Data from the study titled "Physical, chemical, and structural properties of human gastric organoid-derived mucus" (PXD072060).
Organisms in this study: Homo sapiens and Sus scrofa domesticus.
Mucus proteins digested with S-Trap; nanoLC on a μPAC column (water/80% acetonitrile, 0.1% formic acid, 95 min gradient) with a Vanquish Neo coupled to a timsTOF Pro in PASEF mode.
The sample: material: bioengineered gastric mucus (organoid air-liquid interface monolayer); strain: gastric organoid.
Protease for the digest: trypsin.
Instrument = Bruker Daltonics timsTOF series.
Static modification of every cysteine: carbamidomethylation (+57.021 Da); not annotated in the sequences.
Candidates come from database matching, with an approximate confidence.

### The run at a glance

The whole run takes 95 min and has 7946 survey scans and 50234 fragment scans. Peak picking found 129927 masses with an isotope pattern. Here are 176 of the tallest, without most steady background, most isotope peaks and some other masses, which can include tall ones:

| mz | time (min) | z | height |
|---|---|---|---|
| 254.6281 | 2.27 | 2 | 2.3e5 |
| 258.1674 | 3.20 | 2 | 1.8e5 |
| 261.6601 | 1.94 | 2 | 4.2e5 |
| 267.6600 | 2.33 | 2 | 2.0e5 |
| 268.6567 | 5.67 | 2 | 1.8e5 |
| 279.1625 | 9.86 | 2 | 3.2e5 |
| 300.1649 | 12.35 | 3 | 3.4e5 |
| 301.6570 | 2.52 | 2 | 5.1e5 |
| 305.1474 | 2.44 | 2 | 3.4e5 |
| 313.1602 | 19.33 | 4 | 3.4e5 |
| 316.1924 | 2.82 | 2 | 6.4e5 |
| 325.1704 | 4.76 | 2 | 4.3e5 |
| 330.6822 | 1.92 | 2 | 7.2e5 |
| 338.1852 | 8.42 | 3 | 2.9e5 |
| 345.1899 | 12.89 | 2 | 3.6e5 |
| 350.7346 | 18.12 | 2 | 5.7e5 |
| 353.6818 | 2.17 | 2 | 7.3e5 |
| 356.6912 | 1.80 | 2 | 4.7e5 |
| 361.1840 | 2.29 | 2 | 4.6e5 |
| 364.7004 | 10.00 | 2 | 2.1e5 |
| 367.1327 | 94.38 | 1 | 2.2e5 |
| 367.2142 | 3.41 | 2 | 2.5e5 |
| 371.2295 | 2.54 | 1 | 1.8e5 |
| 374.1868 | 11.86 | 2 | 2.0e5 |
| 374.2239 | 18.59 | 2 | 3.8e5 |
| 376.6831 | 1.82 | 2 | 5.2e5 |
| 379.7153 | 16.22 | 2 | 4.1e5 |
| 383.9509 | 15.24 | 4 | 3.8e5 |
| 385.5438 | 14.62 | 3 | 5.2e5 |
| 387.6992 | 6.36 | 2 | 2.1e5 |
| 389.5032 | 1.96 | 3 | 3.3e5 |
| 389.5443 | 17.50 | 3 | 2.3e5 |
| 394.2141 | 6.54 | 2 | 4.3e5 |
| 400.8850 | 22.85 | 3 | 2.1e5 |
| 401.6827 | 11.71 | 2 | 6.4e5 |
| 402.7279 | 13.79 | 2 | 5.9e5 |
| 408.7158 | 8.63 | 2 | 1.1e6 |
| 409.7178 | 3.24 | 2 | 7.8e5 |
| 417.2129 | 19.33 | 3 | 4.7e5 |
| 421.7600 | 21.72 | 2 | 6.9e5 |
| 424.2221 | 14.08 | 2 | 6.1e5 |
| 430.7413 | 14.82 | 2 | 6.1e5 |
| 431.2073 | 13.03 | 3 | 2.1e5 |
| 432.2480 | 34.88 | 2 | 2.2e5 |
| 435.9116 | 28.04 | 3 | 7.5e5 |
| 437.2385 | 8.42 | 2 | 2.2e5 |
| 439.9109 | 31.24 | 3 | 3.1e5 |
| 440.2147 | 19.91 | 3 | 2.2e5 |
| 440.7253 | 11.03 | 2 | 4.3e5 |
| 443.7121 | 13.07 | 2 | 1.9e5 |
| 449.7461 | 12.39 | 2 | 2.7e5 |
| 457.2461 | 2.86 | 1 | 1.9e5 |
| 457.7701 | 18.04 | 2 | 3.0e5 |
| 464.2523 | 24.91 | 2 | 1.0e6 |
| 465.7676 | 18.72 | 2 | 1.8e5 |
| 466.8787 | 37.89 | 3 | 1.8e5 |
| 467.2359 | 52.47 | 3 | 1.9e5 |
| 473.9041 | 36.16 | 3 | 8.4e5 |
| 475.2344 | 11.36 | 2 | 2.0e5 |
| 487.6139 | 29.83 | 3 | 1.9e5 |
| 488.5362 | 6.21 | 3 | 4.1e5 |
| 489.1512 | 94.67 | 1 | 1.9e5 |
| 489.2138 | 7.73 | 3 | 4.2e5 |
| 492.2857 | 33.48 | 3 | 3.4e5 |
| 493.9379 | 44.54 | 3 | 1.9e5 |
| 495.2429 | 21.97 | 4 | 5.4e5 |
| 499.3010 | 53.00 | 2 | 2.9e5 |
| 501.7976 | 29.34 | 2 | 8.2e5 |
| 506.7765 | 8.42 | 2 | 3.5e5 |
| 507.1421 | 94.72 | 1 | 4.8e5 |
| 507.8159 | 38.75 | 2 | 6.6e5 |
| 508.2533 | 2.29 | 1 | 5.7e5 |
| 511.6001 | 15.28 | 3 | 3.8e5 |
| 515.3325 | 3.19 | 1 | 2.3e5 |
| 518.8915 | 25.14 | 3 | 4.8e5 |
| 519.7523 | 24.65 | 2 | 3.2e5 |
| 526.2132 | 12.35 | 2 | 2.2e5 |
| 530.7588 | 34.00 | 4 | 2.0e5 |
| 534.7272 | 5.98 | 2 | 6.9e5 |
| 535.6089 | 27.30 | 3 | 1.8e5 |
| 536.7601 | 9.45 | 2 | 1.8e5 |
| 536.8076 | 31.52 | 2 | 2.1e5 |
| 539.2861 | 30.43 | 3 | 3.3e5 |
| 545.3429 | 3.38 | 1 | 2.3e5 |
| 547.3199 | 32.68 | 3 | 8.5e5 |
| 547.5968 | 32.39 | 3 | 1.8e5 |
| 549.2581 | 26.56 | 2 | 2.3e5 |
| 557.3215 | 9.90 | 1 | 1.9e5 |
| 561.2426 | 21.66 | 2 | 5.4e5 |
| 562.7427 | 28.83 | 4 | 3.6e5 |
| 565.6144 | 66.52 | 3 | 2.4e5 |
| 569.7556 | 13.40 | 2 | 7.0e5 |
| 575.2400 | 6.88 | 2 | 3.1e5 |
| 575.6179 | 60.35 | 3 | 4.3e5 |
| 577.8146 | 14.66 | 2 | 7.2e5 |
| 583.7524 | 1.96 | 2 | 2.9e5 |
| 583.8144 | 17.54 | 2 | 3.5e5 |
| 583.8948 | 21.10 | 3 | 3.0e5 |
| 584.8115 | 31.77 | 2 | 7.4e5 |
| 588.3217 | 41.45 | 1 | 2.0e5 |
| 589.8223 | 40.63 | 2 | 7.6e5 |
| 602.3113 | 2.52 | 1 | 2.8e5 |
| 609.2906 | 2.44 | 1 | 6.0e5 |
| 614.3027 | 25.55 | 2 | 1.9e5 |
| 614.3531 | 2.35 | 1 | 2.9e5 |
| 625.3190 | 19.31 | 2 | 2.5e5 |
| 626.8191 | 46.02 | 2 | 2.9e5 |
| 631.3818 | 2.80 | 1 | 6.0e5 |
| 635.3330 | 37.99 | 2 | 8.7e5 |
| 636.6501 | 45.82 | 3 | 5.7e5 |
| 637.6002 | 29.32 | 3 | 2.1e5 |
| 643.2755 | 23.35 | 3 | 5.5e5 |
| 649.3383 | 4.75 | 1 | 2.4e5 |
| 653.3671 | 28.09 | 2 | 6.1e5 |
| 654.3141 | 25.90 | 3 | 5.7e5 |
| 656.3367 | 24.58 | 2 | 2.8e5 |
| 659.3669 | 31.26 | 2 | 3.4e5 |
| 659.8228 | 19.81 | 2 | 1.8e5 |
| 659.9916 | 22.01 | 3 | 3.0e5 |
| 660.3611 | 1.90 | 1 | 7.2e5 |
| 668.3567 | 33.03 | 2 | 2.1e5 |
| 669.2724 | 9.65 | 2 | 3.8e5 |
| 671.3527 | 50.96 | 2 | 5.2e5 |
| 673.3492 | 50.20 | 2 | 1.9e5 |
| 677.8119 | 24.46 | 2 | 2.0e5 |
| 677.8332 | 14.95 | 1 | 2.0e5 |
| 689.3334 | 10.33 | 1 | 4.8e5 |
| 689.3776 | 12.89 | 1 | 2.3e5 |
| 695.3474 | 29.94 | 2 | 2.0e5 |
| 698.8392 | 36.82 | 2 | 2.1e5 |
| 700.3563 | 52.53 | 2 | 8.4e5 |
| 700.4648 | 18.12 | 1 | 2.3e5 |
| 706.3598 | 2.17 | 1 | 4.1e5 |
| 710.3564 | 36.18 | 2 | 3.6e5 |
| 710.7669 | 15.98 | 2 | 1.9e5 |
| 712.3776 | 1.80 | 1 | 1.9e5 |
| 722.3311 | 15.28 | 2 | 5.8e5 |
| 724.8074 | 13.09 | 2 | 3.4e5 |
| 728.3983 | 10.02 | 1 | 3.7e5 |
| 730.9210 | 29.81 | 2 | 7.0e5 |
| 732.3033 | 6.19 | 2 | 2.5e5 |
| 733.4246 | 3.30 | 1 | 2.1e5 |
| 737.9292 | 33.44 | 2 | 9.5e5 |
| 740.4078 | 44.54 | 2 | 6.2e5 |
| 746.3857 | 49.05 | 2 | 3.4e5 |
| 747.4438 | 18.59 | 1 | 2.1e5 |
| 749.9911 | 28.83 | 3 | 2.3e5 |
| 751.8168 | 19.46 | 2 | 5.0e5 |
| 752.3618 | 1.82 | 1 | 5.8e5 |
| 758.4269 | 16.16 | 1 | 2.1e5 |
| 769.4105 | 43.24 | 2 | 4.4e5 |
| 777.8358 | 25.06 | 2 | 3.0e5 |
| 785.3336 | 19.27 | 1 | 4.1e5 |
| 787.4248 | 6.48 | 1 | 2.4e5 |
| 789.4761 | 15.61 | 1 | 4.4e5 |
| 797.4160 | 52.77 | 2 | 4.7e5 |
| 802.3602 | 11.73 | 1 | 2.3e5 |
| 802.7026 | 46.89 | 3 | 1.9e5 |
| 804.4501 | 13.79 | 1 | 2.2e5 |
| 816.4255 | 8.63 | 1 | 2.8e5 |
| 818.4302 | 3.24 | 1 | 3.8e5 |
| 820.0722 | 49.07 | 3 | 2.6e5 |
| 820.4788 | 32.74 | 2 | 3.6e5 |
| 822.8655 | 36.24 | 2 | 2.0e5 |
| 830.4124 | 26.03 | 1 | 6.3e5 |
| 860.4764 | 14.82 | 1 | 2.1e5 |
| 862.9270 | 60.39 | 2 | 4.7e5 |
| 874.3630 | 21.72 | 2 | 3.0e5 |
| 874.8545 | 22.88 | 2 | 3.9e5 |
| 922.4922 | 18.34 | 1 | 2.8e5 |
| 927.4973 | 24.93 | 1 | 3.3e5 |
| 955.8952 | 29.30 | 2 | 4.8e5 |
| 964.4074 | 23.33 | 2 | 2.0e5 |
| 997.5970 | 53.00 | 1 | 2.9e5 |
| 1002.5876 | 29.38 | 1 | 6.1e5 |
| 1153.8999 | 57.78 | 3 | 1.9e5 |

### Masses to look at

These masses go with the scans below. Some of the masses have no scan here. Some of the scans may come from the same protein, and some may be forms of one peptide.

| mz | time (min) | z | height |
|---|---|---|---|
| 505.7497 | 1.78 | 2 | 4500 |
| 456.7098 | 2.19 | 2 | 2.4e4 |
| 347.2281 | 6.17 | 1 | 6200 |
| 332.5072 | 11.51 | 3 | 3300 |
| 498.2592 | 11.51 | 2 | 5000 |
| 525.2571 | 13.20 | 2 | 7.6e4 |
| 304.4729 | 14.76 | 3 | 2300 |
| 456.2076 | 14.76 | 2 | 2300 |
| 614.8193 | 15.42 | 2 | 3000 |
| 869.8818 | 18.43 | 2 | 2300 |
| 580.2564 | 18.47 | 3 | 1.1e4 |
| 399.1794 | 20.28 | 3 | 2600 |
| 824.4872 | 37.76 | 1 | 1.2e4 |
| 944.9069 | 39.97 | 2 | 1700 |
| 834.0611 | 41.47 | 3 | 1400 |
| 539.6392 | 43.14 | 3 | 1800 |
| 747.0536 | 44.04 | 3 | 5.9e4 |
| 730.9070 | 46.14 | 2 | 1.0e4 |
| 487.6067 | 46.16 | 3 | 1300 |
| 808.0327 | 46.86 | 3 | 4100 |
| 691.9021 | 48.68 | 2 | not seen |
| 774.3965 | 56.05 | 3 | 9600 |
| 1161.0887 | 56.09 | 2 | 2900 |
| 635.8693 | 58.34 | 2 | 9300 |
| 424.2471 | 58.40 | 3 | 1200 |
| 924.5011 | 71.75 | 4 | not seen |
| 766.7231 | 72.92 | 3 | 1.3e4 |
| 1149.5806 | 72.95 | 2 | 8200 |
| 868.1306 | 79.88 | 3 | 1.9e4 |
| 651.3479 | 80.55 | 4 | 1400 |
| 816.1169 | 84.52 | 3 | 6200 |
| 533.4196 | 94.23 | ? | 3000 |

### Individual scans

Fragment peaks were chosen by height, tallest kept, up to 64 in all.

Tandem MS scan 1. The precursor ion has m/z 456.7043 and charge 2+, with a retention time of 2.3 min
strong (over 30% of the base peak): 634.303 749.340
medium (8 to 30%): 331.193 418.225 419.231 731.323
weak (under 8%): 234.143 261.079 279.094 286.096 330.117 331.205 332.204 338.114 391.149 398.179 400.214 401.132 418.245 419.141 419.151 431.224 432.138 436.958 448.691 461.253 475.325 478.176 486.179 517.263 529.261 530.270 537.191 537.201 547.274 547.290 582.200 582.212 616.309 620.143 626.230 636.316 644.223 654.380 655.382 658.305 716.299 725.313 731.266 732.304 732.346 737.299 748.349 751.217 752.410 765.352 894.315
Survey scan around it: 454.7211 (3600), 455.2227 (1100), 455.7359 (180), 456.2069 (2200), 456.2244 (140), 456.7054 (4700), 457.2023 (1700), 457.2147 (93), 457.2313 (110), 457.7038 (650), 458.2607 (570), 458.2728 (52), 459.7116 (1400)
Peak identities: {"234.143": "y2", "331.193": "y3", "547.274": "y5", "634.303": "y6", "749.340": "y7", "279.094": "b2", "582.200": "b5", "529.261": "y5-H2O", "731.323": "y7-H2O", "732.304": "y7-NH3", "419.141": "int. DSSE"}
Best hit: YDSSEPSK (prob. 90%)
Source protein: Sacsin (SACS, Q9NZJ4)

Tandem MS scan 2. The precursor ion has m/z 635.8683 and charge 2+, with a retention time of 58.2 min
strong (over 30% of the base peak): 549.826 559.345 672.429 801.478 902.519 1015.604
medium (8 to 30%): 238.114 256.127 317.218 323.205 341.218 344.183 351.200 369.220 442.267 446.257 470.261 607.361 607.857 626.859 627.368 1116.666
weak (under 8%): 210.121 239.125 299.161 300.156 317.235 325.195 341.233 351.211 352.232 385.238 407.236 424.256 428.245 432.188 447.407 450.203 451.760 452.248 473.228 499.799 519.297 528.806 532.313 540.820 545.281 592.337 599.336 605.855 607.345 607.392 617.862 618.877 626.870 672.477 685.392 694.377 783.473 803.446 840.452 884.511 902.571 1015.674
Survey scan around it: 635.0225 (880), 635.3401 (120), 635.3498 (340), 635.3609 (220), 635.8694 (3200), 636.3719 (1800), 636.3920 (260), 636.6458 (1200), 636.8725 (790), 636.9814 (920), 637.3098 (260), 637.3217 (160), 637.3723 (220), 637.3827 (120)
Peak identities: {"317.218": "y3", "446.257": "y4", "559.345": "y5", "672.429": "y6", "801.478": "y7", "902.519": "y8", "451.760": "y8²⁺", "1015.604": "y9", "1116.666": "y10", "607.361": "y11²⁺", "256.127": "b3", "369.220": "b4", "470.261": "b5", "428.245": "y4-H2O", "783.473": "y7-H2O", "884.511": "y8-H2O", "499.799": "y9-NH3²⁺", "549.826": "y10-H2O²⁺", "238.114": "b3-H2O", "351.200": "b4-H2O", "452.248": "b5-H2O", "694.377": "b7-H2O", "341.218": "a4", "442.267": "a5", "626.859": "p-H2O²⁺", "300.156": "int. LEG", "344.183": "int. LTE"}
Best hit: GPTLTELLEGLK (prob. 99%)
Source protein: Serpin domain-containing protein (LOC396684, F1SCC7, Sus scrofa)

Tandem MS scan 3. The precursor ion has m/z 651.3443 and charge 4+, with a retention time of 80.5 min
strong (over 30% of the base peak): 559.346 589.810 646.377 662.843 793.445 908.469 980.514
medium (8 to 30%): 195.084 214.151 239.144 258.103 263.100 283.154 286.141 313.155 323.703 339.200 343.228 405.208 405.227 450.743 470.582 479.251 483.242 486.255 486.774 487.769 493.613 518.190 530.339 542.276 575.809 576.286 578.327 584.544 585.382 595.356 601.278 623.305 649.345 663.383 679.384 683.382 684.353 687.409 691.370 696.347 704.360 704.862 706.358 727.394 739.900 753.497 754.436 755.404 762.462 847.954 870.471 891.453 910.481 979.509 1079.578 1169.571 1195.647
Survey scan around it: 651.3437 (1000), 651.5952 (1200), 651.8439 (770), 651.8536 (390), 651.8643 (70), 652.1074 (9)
Peak identities: none
Best hit: not identified

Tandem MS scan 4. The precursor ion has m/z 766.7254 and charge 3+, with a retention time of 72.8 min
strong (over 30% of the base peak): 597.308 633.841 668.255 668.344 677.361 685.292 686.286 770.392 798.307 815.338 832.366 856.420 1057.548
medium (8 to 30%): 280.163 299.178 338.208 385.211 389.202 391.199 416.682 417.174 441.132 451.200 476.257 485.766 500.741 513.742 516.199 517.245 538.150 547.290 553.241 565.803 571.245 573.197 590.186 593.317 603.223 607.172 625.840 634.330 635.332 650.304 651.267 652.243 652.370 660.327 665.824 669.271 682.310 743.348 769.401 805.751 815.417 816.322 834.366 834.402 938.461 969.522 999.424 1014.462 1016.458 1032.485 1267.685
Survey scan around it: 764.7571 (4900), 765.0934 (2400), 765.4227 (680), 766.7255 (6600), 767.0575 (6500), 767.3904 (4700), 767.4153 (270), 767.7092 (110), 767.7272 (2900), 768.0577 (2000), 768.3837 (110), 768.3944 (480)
Peak identities: {"597.308": "y5", "668.344": "y6", "769.401": "y7", "856.420": "y8", "969.522": "y9", "633.841": "y12²⁺", "677.361": "y13²⁺", "685.292": "b6", "832.366": "b7", "1032.485": "b9", "476.257": "y9-H2O²⁺", "441.132": "b4-NH3", "668.255": "b6-NH3", "815.338": "b7-NH3", "1014.462": "b9-H2O", "385.211": "int. SPLS", "389.202": "int. SIST", "391.199": "int. TAFA", "451.200": "int. FAMT"}
Best hit: NNNDNIFLSPLSISTAFAMTK (prob. 90%)
Source protein: Antithrombin-III (SERPINC1, P41361, Bos taurus), a common contaminant

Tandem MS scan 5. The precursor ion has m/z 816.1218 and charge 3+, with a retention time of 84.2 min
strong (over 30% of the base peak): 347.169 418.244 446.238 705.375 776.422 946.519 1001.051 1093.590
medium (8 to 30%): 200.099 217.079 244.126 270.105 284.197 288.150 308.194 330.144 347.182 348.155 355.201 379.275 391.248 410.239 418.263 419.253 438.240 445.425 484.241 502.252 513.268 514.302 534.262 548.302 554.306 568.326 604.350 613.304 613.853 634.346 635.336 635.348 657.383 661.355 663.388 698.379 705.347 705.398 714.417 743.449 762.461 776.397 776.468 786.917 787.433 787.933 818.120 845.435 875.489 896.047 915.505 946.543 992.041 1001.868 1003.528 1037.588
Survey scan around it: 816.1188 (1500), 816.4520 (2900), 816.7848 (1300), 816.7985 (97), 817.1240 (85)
Peak identities: none
Best hit: unidentified

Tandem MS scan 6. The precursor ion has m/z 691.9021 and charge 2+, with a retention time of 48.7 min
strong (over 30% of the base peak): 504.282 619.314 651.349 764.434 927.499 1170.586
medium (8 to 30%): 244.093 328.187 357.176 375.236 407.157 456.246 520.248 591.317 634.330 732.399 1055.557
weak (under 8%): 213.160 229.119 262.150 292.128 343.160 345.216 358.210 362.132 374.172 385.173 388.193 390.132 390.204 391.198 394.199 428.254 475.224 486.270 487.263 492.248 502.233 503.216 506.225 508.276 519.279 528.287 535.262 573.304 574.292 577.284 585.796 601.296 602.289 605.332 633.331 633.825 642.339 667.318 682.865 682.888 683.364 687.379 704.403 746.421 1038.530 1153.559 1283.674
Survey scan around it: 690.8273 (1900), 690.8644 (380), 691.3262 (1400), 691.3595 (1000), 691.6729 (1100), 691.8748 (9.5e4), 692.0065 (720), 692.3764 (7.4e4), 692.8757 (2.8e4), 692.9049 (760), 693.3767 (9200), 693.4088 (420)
Peak identities: {"292.128": "b2", "391.198": "b3", "520.248": "b4", "619.314": "b5", "732.399": "b6", "374.172": "b3-NH3", "502.233": "b4-H2O", "503.216": "b4-NH3", "601.296": "b5-H2O", "602.289": "b5-NH3", "492.248": "a4", "591.317": "a5", "704.403": "a6", "682.888": "p-NH3²⁺"}
Best hit: QYVEVLSRIFK via the M+1 peak (prob. 40%) or another sequence or form (prob. 60%)
Source protein: Sacsin (SACS, Q9NZJ4), if the peptide is right

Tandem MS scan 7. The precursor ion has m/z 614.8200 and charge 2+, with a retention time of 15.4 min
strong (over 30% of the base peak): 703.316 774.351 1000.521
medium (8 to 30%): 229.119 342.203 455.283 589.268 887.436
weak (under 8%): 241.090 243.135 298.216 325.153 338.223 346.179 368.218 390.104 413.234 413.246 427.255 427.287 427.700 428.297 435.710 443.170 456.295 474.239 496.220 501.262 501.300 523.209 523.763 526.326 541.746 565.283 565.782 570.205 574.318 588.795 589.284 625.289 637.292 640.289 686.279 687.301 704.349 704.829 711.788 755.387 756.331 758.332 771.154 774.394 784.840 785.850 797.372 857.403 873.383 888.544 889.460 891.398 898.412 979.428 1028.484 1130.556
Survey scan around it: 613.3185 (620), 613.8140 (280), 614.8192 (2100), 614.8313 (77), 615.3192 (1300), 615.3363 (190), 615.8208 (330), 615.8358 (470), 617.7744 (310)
Peak identities: {"346.179": "y3", "474.239": "y4", "589.268": "y5", "703.316": "y6", "774.351": "y7", "887.436": "y8", "1000.521": "y9", "565.283": "y10²⁺", "229.119": "b2", "342.203": "b3", "455.283": "b4", "526.326": "b5", "755.387": "b7", "686.279": "y6-NH3", "756.331": "y7-H2O", "435.710": "y8-NH3²⁺", "243.135": "int. EI", "427.255": "int. EIIA", "565.782": "y10²⁺+i"}
Best hit: VEIIANDQGNR (prob. 98%)
Source protein: Heat shock cognate 71 kDa protein (HSPA8, P11142) (or a close relative)

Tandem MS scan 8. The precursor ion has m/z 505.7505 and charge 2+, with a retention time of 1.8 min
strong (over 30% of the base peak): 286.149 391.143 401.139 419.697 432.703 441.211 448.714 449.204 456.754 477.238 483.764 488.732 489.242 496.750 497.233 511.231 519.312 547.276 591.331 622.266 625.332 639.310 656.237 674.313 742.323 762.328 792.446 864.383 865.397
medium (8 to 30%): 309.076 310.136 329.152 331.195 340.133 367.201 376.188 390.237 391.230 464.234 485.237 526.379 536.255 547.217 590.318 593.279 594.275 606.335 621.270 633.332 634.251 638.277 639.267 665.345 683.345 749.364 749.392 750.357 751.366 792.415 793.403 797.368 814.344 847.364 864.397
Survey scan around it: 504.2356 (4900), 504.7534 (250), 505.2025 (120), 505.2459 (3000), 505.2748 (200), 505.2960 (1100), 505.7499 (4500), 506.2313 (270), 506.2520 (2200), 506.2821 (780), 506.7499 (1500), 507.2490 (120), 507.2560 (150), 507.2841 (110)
Peak identities: {"390.237": "y3", "797.368": "y6", "477.238": "y7²⁺", "329.152": "b3", "621.270": "b5", "749.364": "b6", "864.383": "b7", "432.703": "b7²⁺", "847.364": "b7-NH3", "496.750": "p-H2O²⁺", "497.233": "p-NH3²⁺"}
Best hit: GRDYEKDK (prob. 60%) or another sequence or form (prob. 40%)

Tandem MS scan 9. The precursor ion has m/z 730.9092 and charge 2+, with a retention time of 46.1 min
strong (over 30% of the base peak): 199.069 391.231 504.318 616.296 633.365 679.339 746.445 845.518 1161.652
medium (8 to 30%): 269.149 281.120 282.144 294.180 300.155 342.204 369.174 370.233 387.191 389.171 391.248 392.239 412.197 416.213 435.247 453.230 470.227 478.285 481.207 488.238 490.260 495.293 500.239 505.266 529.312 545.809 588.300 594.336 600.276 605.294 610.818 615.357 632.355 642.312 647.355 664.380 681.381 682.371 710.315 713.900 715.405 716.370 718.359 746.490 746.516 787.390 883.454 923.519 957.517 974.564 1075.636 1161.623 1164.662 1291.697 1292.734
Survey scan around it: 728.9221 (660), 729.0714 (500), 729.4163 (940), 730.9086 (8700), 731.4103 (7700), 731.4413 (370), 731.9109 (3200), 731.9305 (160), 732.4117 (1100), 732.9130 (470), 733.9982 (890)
Peak identities: {"294.180": "y2", "391.231": "y3", "504.318": "y4", "633.365": "y5", "746.445": "y6", "845.518": "y7", "1161.652": "y10", "681.381": "y12²⁺", "300.155": "b3", "387.191": "b4", "488.238": "b5", "616.296": "b6", "615.357": "y5-H2O", "478.285": "y8-H2O²⁺", "282.144": "b3-H2O", "369.174": "b4-H2O", "470.227": "b5-H2O", "588.300": "a6", "342.204": "int. VLE", "416.213": "int. STQV"}
Best hit: VAESTQVLELPFK (prob. 99%)
Source protein: Antithrombin-III (SERPINC1, P41361, Bos taurus), a common contaminant

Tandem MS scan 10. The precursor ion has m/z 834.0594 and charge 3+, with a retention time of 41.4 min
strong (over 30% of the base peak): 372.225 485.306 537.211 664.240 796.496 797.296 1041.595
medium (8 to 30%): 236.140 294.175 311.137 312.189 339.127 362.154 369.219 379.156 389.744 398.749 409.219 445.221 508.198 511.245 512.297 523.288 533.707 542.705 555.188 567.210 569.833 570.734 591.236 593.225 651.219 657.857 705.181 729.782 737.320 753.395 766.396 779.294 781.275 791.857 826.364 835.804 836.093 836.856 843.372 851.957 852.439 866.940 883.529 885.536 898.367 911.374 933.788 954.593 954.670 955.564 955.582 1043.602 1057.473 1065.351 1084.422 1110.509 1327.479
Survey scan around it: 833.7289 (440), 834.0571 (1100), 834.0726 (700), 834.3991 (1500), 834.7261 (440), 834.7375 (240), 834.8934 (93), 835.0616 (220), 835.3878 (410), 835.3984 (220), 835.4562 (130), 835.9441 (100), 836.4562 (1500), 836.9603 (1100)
Peak identities: {"852.439": "y16²⁺", "537.211": "b4", "797.296": "b6", "1084.422": "b9", "1110.509": "y20-H2O²⁺", "651.219": "b5-NH3", "779.294": "b6-H2O", "1327.479": "b11-H2O"}
Best hit: VYCNMETGETCISANPSSVPRK (prob. 15%) or AWNDRDNRCDICATHLNQLK (prob. 10%) or another sequence or form (prob. 75%)
Source protein: Collagen alpha-2(V) chain (COL5A2, P05997), if the peptide is right

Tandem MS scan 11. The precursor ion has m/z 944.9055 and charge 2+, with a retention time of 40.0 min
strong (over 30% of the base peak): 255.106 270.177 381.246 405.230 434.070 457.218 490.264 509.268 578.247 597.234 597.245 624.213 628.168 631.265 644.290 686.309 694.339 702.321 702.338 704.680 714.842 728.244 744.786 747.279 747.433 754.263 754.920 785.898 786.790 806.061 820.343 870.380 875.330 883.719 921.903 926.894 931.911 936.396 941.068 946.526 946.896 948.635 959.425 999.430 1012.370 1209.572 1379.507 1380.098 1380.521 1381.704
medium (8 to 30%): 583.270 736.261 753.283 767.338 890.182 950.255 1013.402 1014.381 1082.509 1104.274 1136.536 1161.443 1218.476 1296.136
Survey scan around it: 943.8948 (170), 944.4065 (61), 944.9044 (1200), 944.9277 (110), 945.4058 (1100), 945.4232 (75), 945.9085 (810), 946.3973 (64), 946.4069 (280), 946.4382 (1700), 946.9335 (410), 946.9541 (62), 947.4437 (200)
Peak identities: none
Best hit: unassigned

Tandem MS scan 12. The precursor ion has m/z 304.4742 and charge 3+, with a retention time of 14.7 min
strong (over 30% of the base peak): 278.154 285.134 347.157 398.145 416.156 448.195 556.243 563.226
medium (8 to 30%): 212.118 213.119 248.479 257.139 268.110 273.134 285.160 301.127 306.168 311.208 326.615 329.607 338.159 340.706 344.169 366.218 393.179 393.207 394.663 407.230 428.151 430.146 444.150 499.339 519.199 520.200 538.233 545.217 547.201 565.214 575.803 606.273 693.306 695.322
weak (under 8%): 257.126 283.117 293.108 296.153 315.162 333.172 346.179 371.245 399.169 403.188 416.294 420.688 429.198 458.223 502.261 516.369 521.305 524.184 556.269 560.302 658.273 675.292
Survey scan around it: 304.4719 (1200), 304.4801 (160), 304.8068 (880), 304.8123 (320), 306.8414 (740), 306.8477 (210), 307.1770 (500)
Peak identities: {"278.154": "y2", "393.179": "y3", "556.243": "y4", "693.306": "y5", "347.157": "y5²⁺", "420.688": "y6²⁺", "538.233": "y4-H2O", "675.292": "y5-H2O", "338.159": "b3-H2O", "416.156": "int. HYD", "448.195": "int. FHY", "563.226": "int. FHYD"}
Best hit: AFHYDMK (prob. 99%)
Source protein: Pantetheinase (VNN1, O95497)

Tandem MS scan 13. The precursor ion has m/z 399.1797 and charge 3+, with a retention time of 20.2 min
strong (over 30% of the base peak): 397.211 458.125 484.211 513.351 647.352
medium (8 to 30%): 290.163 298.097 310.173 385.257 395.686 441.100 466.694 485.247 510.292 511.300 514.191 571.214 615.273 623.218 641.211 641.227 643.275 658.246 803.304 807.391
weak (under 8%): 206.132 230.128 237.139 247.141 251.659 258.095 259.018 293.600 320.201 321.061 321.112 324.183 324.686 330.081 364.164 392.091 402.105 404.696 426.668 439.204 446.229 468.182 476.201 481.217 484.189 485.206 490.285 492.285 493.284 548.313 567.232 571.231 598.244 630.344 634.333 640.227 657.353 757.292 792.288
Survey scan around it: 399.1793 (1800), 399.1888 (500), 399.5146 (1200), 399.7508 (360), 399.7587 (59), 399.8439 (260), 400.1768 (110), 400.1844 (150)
Peak identities: {"310.173": "y2", "397.211": "y3", "510.292": "y4", "647.352": "y5", "324.183": "y5²⁺", "807.391": "y6", "484.211": "y7²⁺", "492.285": "y4-H2O", "247.141": "y4-NH3²⁺", "395.686": "y6-NH3²⁺", "458.125": "int. CCH", "571.214": "int. LCCH"}
Best hit: DLCCHLSYK (prob. 99%)
Source protein: Pantetheinase (VNN1, O95497)

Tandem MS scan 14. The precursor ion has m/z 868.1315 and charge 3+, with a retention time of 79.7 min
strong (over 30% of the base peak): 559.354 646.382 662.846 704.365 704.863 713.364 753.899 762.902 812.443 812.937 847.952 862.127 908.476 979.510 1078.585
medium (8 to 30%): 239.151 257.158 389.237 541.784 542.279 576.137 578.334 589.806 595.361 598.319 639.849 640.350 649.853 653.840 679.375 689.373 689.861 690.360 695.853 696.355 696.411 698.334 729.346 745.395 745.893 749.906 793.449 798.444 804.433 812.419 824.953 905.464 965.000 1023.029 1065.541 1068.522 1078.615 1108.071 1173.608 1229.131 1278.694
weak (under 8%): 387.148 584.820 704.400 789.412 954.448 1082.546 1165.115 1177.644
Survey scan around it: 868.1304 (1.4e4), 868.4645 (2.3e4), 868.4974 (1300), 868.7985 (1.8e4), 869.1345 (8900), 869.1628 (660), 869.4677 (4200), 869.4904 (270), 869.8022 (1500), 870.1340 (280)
Peak identities: none
Best hit: no confident match

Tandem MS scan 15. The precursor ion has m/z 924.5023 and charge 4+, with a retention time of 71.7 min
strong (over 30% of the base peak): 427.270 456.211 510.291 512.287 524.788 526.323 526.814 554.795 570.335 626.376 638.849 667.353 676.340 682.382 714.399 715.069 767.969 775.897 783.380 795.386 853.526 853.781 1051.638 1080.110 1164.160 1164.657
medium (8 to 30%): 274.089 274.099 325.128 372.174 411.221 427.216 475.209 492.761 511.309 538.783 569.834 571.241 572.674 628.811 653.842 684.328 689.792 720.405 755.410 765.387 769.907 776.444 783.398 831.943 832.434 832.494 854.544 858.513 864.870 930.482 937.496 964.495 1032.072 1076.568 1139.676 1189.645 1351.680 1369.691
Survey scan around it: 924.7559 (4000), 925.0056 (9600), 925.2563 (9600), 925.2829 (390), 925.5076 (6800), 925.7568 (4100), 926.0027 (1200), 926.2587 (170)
Peak identities: none
Best hit: none found

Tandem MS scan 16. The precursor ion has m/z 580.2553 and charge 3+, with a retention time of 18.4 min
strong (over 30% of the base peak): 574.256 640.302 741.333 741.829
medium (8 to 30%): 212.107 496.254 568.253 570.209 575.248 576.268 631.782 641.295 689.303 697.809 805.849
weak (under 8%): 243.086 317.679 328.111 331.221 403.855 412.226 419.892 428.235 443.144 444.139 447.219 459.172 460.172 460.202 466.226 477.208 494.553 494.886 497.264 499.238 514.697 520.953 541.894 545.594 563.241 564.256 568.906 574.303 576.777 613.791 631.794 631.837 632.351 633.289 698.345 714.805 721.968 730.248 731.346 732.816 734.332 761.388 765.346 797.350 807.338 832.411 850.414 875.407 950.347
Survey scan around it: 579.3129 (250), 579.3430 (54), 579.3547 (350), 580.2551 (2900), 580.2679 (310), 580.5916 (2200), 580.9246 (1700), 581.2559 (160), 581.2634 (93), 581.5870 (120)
Peak identities: {"331.221": "y2", "632.351": "y5", "761.388": "y6", "496.254": "y8²⁺", "576.268": "y9²⁺", "640.302": "y10²⁺", "697.809": "y11²⁺", "741.333": "y12²⁺", "494.553": "y12³⁺", "805.849": "y13²⁺", "460.172": "b4", "428.235": "y3-H2O", "875.407": "y7-NH3", "631.782": "y10-NH3²⁺", "689.303": "y11-NH3²⁺", "732.816": "y12-NH3²⁺", "797.350": "y13-NH3²⁺", "328.111": "b3-NH3", "443.144": "b4-NH3", "570.209": "b5-H2O", "730.248": "b6-H2O", "574.256": "p-H2O³⁺", "494.886": "y12³⁺+i", "741.829": "y12²⁺+i"}
Best hit: QESDQCVMEVSDRR (prob. 99%)
Source protein: Trefoil factor 2 (TFF2, Q03403)

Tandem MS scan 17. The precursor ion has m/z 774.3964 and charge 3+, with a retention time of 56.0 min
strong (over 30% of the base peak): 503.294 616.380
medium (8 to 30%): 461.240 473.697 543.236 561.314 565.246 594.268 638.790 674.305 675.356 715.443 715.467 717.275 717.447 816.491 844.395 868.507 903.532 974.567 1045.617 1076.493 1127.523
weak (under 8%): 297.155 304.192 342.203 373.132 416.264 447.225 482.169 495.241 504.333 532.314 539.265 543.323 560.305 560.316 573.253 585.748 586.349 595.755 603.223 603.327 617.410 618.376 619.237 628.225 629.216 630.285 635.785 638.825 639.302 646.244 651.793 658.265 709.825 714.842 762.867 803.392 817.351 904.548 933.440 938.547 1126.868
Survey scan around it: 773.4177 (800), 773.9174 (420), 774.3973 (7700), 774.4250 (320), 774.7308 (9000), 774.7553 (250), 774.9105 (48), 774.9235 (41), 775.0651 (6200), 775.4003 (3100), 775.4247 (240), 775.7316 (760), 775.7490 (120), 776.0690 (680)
Peak identities: {"416.264": "y4", "503.294": "y5", "616.380": "y6", "715.443": "y7", "816.491": "y8", "903.532": "y9", "974.567": "y10", "1045.617": "y11", "461.240": "b4", "560.305": "b5", "803.392": "b7", "1076.493": "b10", "532.314": "a5", "342.203": "int. LEV"}
Best hit: AFLEVNEEGSEAAASTVISIAGR (prob. 99%)
Source protein: Antithrombin-III (SERPINC1, P41361, Bos taurus), a common contaminant

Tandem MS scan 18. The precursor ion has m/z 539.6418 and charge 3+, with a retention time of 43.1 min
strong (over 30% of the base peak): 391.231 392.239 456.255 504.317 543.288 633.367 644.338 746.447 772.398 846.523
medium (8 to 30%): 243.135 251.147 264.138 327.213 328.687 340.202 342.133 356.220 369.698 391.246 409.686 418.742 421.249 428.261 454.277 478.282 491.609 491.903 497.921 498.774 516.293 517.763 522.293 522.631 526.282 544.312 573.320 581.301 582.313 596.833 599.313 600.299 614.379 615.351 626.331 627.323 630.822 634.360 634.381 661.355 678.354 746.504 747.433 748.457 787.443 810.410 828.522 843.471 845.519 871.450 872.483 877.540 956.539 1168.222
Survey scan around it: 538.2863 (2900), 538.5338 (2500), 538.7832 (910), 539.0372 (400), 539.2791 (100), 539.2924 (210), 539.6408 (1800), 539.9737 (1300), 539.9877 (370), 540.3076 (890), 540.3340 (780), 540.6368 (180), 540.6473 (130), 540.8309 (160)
Relative to scan 9, the neutral mass is about 156.10 Da heavier. Shared peaks include that scan's y3, y4, y5, y6 and y7. Shifted by that mass: scan 9's b3 to 456.255 (b4 here), b4 to 543.288 (b5 here), b5 to 644.338 (b6 here), b6 to 772.398 (b7 here).
Peak identities: {"391.231": "y3", "504.317": "y4", "633.367": "y5", "746.447": "y6", "845.519": "y7", "327.213": "b3", "456.255": "b4", "543.288": "b5", "644.338": "b6", "772.398": "b7", "871.450": "b8", "615.351": "y5-H2O", "956.539": "y8-NH3", "478.282": "y8-H2O²⁺", "626.331": "b6-H2O", "428.261": "a4", "843.471": "a8", "243.135": "int. LE", "356.220": "int. LEL"}
Best hit: RVAESTQVLELPFK (prob. 99%)
Source protein: Antithrombin-III (SERPINC1, P41361, Bos taurus), a common contaminant

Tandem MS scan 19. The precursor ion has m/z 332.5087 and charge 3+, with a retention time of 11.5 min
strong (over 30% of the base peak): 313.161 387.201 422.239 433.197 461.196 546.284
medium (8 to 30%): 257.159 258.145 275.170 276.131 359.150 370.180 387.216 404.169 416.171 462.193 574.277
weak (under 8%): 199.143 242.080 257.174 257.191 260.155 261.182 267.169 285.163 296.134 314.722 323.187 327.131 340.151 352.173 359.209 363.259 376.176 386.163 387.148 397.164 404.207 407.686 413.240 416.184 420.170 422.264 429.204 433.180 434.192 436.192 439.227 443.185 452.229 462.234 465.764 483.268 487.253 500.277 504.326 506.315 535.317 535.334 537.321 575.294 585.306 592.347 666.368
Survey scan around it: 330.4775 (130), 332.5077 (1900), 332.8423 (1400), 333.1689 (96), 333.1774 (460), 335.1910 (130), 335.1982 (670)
Peak identities: {"275.170": "y2", "422.239": "y3", "535.317": "y4", "592.347": "y5", "404.169": "b3", "461.196": "b4", "574.277": "b5", "257.159": "y2-H2O", "258.145": "y2-NH3", "386.163": "b3-H2O", "387.148": "b3-NH3", "443.185": "b4-H2O", "352.173": "b6-H2O²⁺", "376.176": "a3", "433.197": "a4", "546.284": "a5"}
Best hit: RSCGLFQK (prob. 99%)
Source protein: Alpha-fetoprotein (AFP, Q8MJ76, Sus scrofa)

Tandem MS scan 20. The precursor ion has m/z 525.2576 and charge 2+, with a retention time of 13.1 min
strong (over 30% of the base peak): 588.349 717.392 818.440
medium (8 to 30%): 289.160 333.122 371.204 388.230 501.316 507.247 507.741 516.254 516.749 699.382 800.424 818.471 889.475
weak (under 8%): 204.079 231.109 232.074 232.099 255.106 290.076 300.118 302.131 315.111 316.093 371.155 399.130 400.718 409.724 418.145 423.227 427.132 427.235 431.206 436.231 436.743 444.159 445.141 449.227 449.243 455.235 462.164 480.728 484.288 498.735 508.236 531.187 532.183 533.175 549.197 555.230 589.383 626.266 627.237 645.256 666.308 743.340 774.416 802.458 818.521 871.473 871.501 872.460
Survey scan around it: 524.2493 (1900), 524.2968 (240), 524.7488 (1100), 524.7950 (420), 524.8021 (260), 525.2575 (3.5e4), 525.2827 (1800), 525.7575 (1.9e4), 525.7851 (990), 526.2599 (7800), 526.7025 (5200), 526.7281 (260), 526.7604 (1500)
Peak identities: {"289.160": "y3", "388.230": "y4", "501.316": "y5", "588.349": "y6", "717.392": "y7", "423.227": "y8²⁺", "333.122": "b3", "462.164": "b4", "549.197": "b5", "371.204": "y4-NH3", "484.288": "y5-NH3", "699.382": "y7-H2O", "315.111": "b3-H2O", "316.093": "b3-NH3", "444.159": "b4-H2O", "445.141": "b4-NH3", "531.187": "b5-H2O", "645.256": "b6-NH3", "743.340": "b7-H2O", "516.254": "p-H2O²⁺"}
Best hit: M(+15.99)GQESLVGGR (prob. 70%) or M(+15.99)GQELSVGGR (prob. 5%) or another sequence or form (prob. 25%)

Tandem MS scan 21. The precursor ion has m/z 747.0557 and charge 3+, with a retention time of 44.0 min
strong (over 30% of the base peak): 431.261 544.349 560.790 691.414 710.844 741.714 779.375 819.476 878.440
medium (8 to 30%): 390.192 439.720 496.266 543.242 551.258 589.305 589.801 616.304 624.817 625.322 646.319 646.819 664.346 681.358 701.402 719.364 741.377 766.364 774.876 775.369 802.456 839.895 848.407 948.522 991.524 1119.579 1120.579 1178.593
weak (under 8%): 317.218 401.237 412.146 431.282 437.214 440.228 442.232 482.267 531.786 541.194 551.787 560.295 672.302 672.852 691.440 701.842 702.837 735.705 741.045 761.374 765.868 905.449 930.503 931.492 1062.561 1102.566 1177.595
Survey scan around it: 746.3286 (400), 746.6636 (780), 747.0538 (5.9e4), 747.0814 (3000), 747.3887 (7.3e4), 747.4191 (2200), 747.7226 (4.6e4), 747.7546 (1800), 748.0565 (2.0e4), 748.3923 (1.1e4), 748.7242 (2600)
Peak identities: {"431.261": "y4", "544.349": "y5", "691.414": "y6", "681.358": "y11²⁺", "878.440": "b8", "741.045": "p-H2O³⁺", "741.377": "p-NH3³⁺", "741.714": "p-NH3³⁺+i"}
Best hit: VITYAGCITQMYFFILGNK (prob. 30%) or another sequence or form (prob. 70%)
Source protein: G-protein coupled receptors family 1 profile domain-containing protein (A0A8D1DKD9, Sus scrofa), if the peptide is right

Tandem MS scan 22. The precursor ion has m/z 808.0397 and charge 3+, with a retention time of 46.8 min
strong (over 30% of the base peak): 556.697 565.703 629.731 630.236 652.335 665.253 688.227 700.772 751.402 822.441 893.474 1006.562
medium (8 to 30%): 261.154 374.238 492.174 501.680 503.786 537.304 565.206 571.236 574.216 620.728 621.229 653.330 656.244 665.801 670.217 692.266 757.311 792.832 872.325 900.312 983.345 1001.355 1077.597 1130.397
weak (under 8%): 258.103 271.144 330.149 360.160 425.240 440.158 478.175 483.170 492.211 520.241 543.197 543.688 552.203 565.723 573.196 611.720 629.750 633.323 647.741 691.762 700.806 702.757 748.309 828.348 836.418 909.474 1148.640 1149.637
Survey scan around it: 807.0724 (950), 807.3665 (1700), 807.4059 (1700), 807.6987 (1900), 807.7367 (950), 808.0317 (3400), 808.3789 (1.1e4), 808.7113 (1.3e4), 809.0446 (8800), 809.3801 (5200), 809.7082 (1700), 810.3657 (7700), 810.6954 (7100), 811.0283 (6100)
Peak identities: {"261.154": "y2", "374.238": "y3", "537.304": "y4", "652.335": "y5", "751.402": "y6", "822.441": "y7", "893.474": "y8", "1006.562": "y9", "503.786": "y9²⁺", "1077.597": "y10", "1148.640": "y11", "573.196": "b5", "688.227": "b6", "440.158": "b4-H2O", "670.217": "b6-H2O", "1149.637": "y11+i"}
Best hit: EPACDDVETEQAALAAVDYINK (prob. 99%)
Source protein: Alpha-2-HS-glycoprotein (AHSG, P29700, Sus scrofa)

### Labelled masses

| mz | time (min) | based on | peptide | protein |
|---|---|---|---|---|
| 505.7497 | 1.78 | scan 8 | GRDYEKDK (uncertain) | - |
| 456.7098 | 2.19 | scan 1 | YDSSEPSK | SACS |
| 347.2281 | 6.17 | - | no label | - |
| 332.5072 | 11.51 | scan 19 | RSCGLFQK | AFP |
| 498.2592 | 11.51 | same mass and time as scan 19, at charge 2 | RSCGLFQK | AFP |
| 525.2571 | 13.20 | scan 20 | M(+15.99)GQESLVGGR (uncertain) | - |
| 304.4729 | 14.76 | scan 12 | AFHYDMK | VNN1 |
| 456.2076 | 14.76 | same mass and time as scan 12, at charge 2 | AFHYDMK | VNN1 |
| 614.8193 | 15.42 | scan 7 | VEIIANDQGNR | HSPA8 (or a close relative) |
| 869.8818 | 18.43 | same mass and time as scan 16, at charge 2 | QESDQCVMEVSDRR | TFF2 |
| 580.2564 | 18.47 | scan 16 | QESDQCVMEVSDRR | TFF2 |
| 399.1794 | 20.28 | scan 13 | DLCCHLSYK | VNN1 |
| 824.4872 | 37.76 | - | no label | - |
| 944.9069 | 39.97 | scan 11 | no label | - |
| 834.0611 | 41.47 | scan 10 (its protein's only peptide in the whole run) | VYCNMETGETCISANPSSVPRK (only a guess) | COL5A2, if the peptide is right (rests on one peptide) |
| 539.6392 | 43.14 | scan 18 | RVAESTQVLELPFK | SERPINC1 of Bos taurus, a contaminant |
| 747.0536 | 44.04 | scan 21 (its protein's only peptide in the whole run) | VITYAGCITQMYFFILGNK (only a guess) | G-protein coupled receptors family 1 profile domain-containing protein (A0A8D1DKD9), if the peptide is right (rests on one peptide) |
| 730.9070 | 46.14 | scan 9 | VAESTQVLELPFK | SERPINC1 of Bos taurus, a contaminant |
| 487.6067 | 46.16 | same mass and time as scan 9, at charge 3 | VAESTQVLELPFK | SERPINC1 of Bos taurus, a contaminant |
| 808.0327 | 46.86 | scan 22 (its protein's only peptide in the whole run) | EPACDDVETEQAALAAVDYINK | AHSG (rests on one peptide) |
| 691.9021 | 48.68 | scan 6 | QYVEVLSRIFK via the M+1 peak (only a guess) | SACS, if the peptide is right |
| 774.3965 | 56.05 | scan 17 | AFLEVNEEGSEAAASTVISIAGR | SERPINC1 of Bos taurus, a contaminant |
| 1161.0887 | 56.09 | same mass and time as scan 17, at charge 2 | AFLEVNEEGSEAAASTVISIAGR | SERPINC1 of Bos taurus, a contaminant |
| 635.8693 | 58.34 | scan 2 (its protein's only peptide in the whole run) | GPTLTELLEGLK | Serpin domain-containing protein (F1SCC7) (rests on one peptide) |
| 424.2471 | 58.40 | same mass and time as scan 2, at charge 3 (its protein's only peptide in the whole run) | GPTLTELLEGLK | Serpin domain-containing protein (F1SCC7) (rests on one peptide) |
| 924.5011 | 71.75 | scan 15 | no label | - |
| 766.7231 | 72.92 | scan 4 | NNNDNIFLSPLSISTAFAMTK | SERPINC1 of Bos taurus, a contaminant |
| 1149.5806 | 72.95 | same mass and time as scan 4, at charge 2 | NNNDNIFLSPLSISTAFAMTK | SERPINC1 of Bos taurus, a contaminant |
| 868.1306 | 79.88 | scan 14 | no label | - |
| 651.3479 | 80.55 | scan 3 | no label | - |
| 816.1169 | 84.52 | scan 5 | no label | - |
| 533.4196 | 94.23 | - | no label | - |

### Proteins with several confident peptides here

- Scans 4, 9, 17 and 18: 4 peptides of Antithrombin-III (SERPINC1, P41361, Bos taurus), a common contaminant. These scans cover residues 104-124, 295-308 and 404-426 of its 465 residues.
- Scans 12 and 13: 2 peptides of Pantetheinase (VNN1, O95497). These scans cover residues 287-293 and 360-368 of its 513 residues.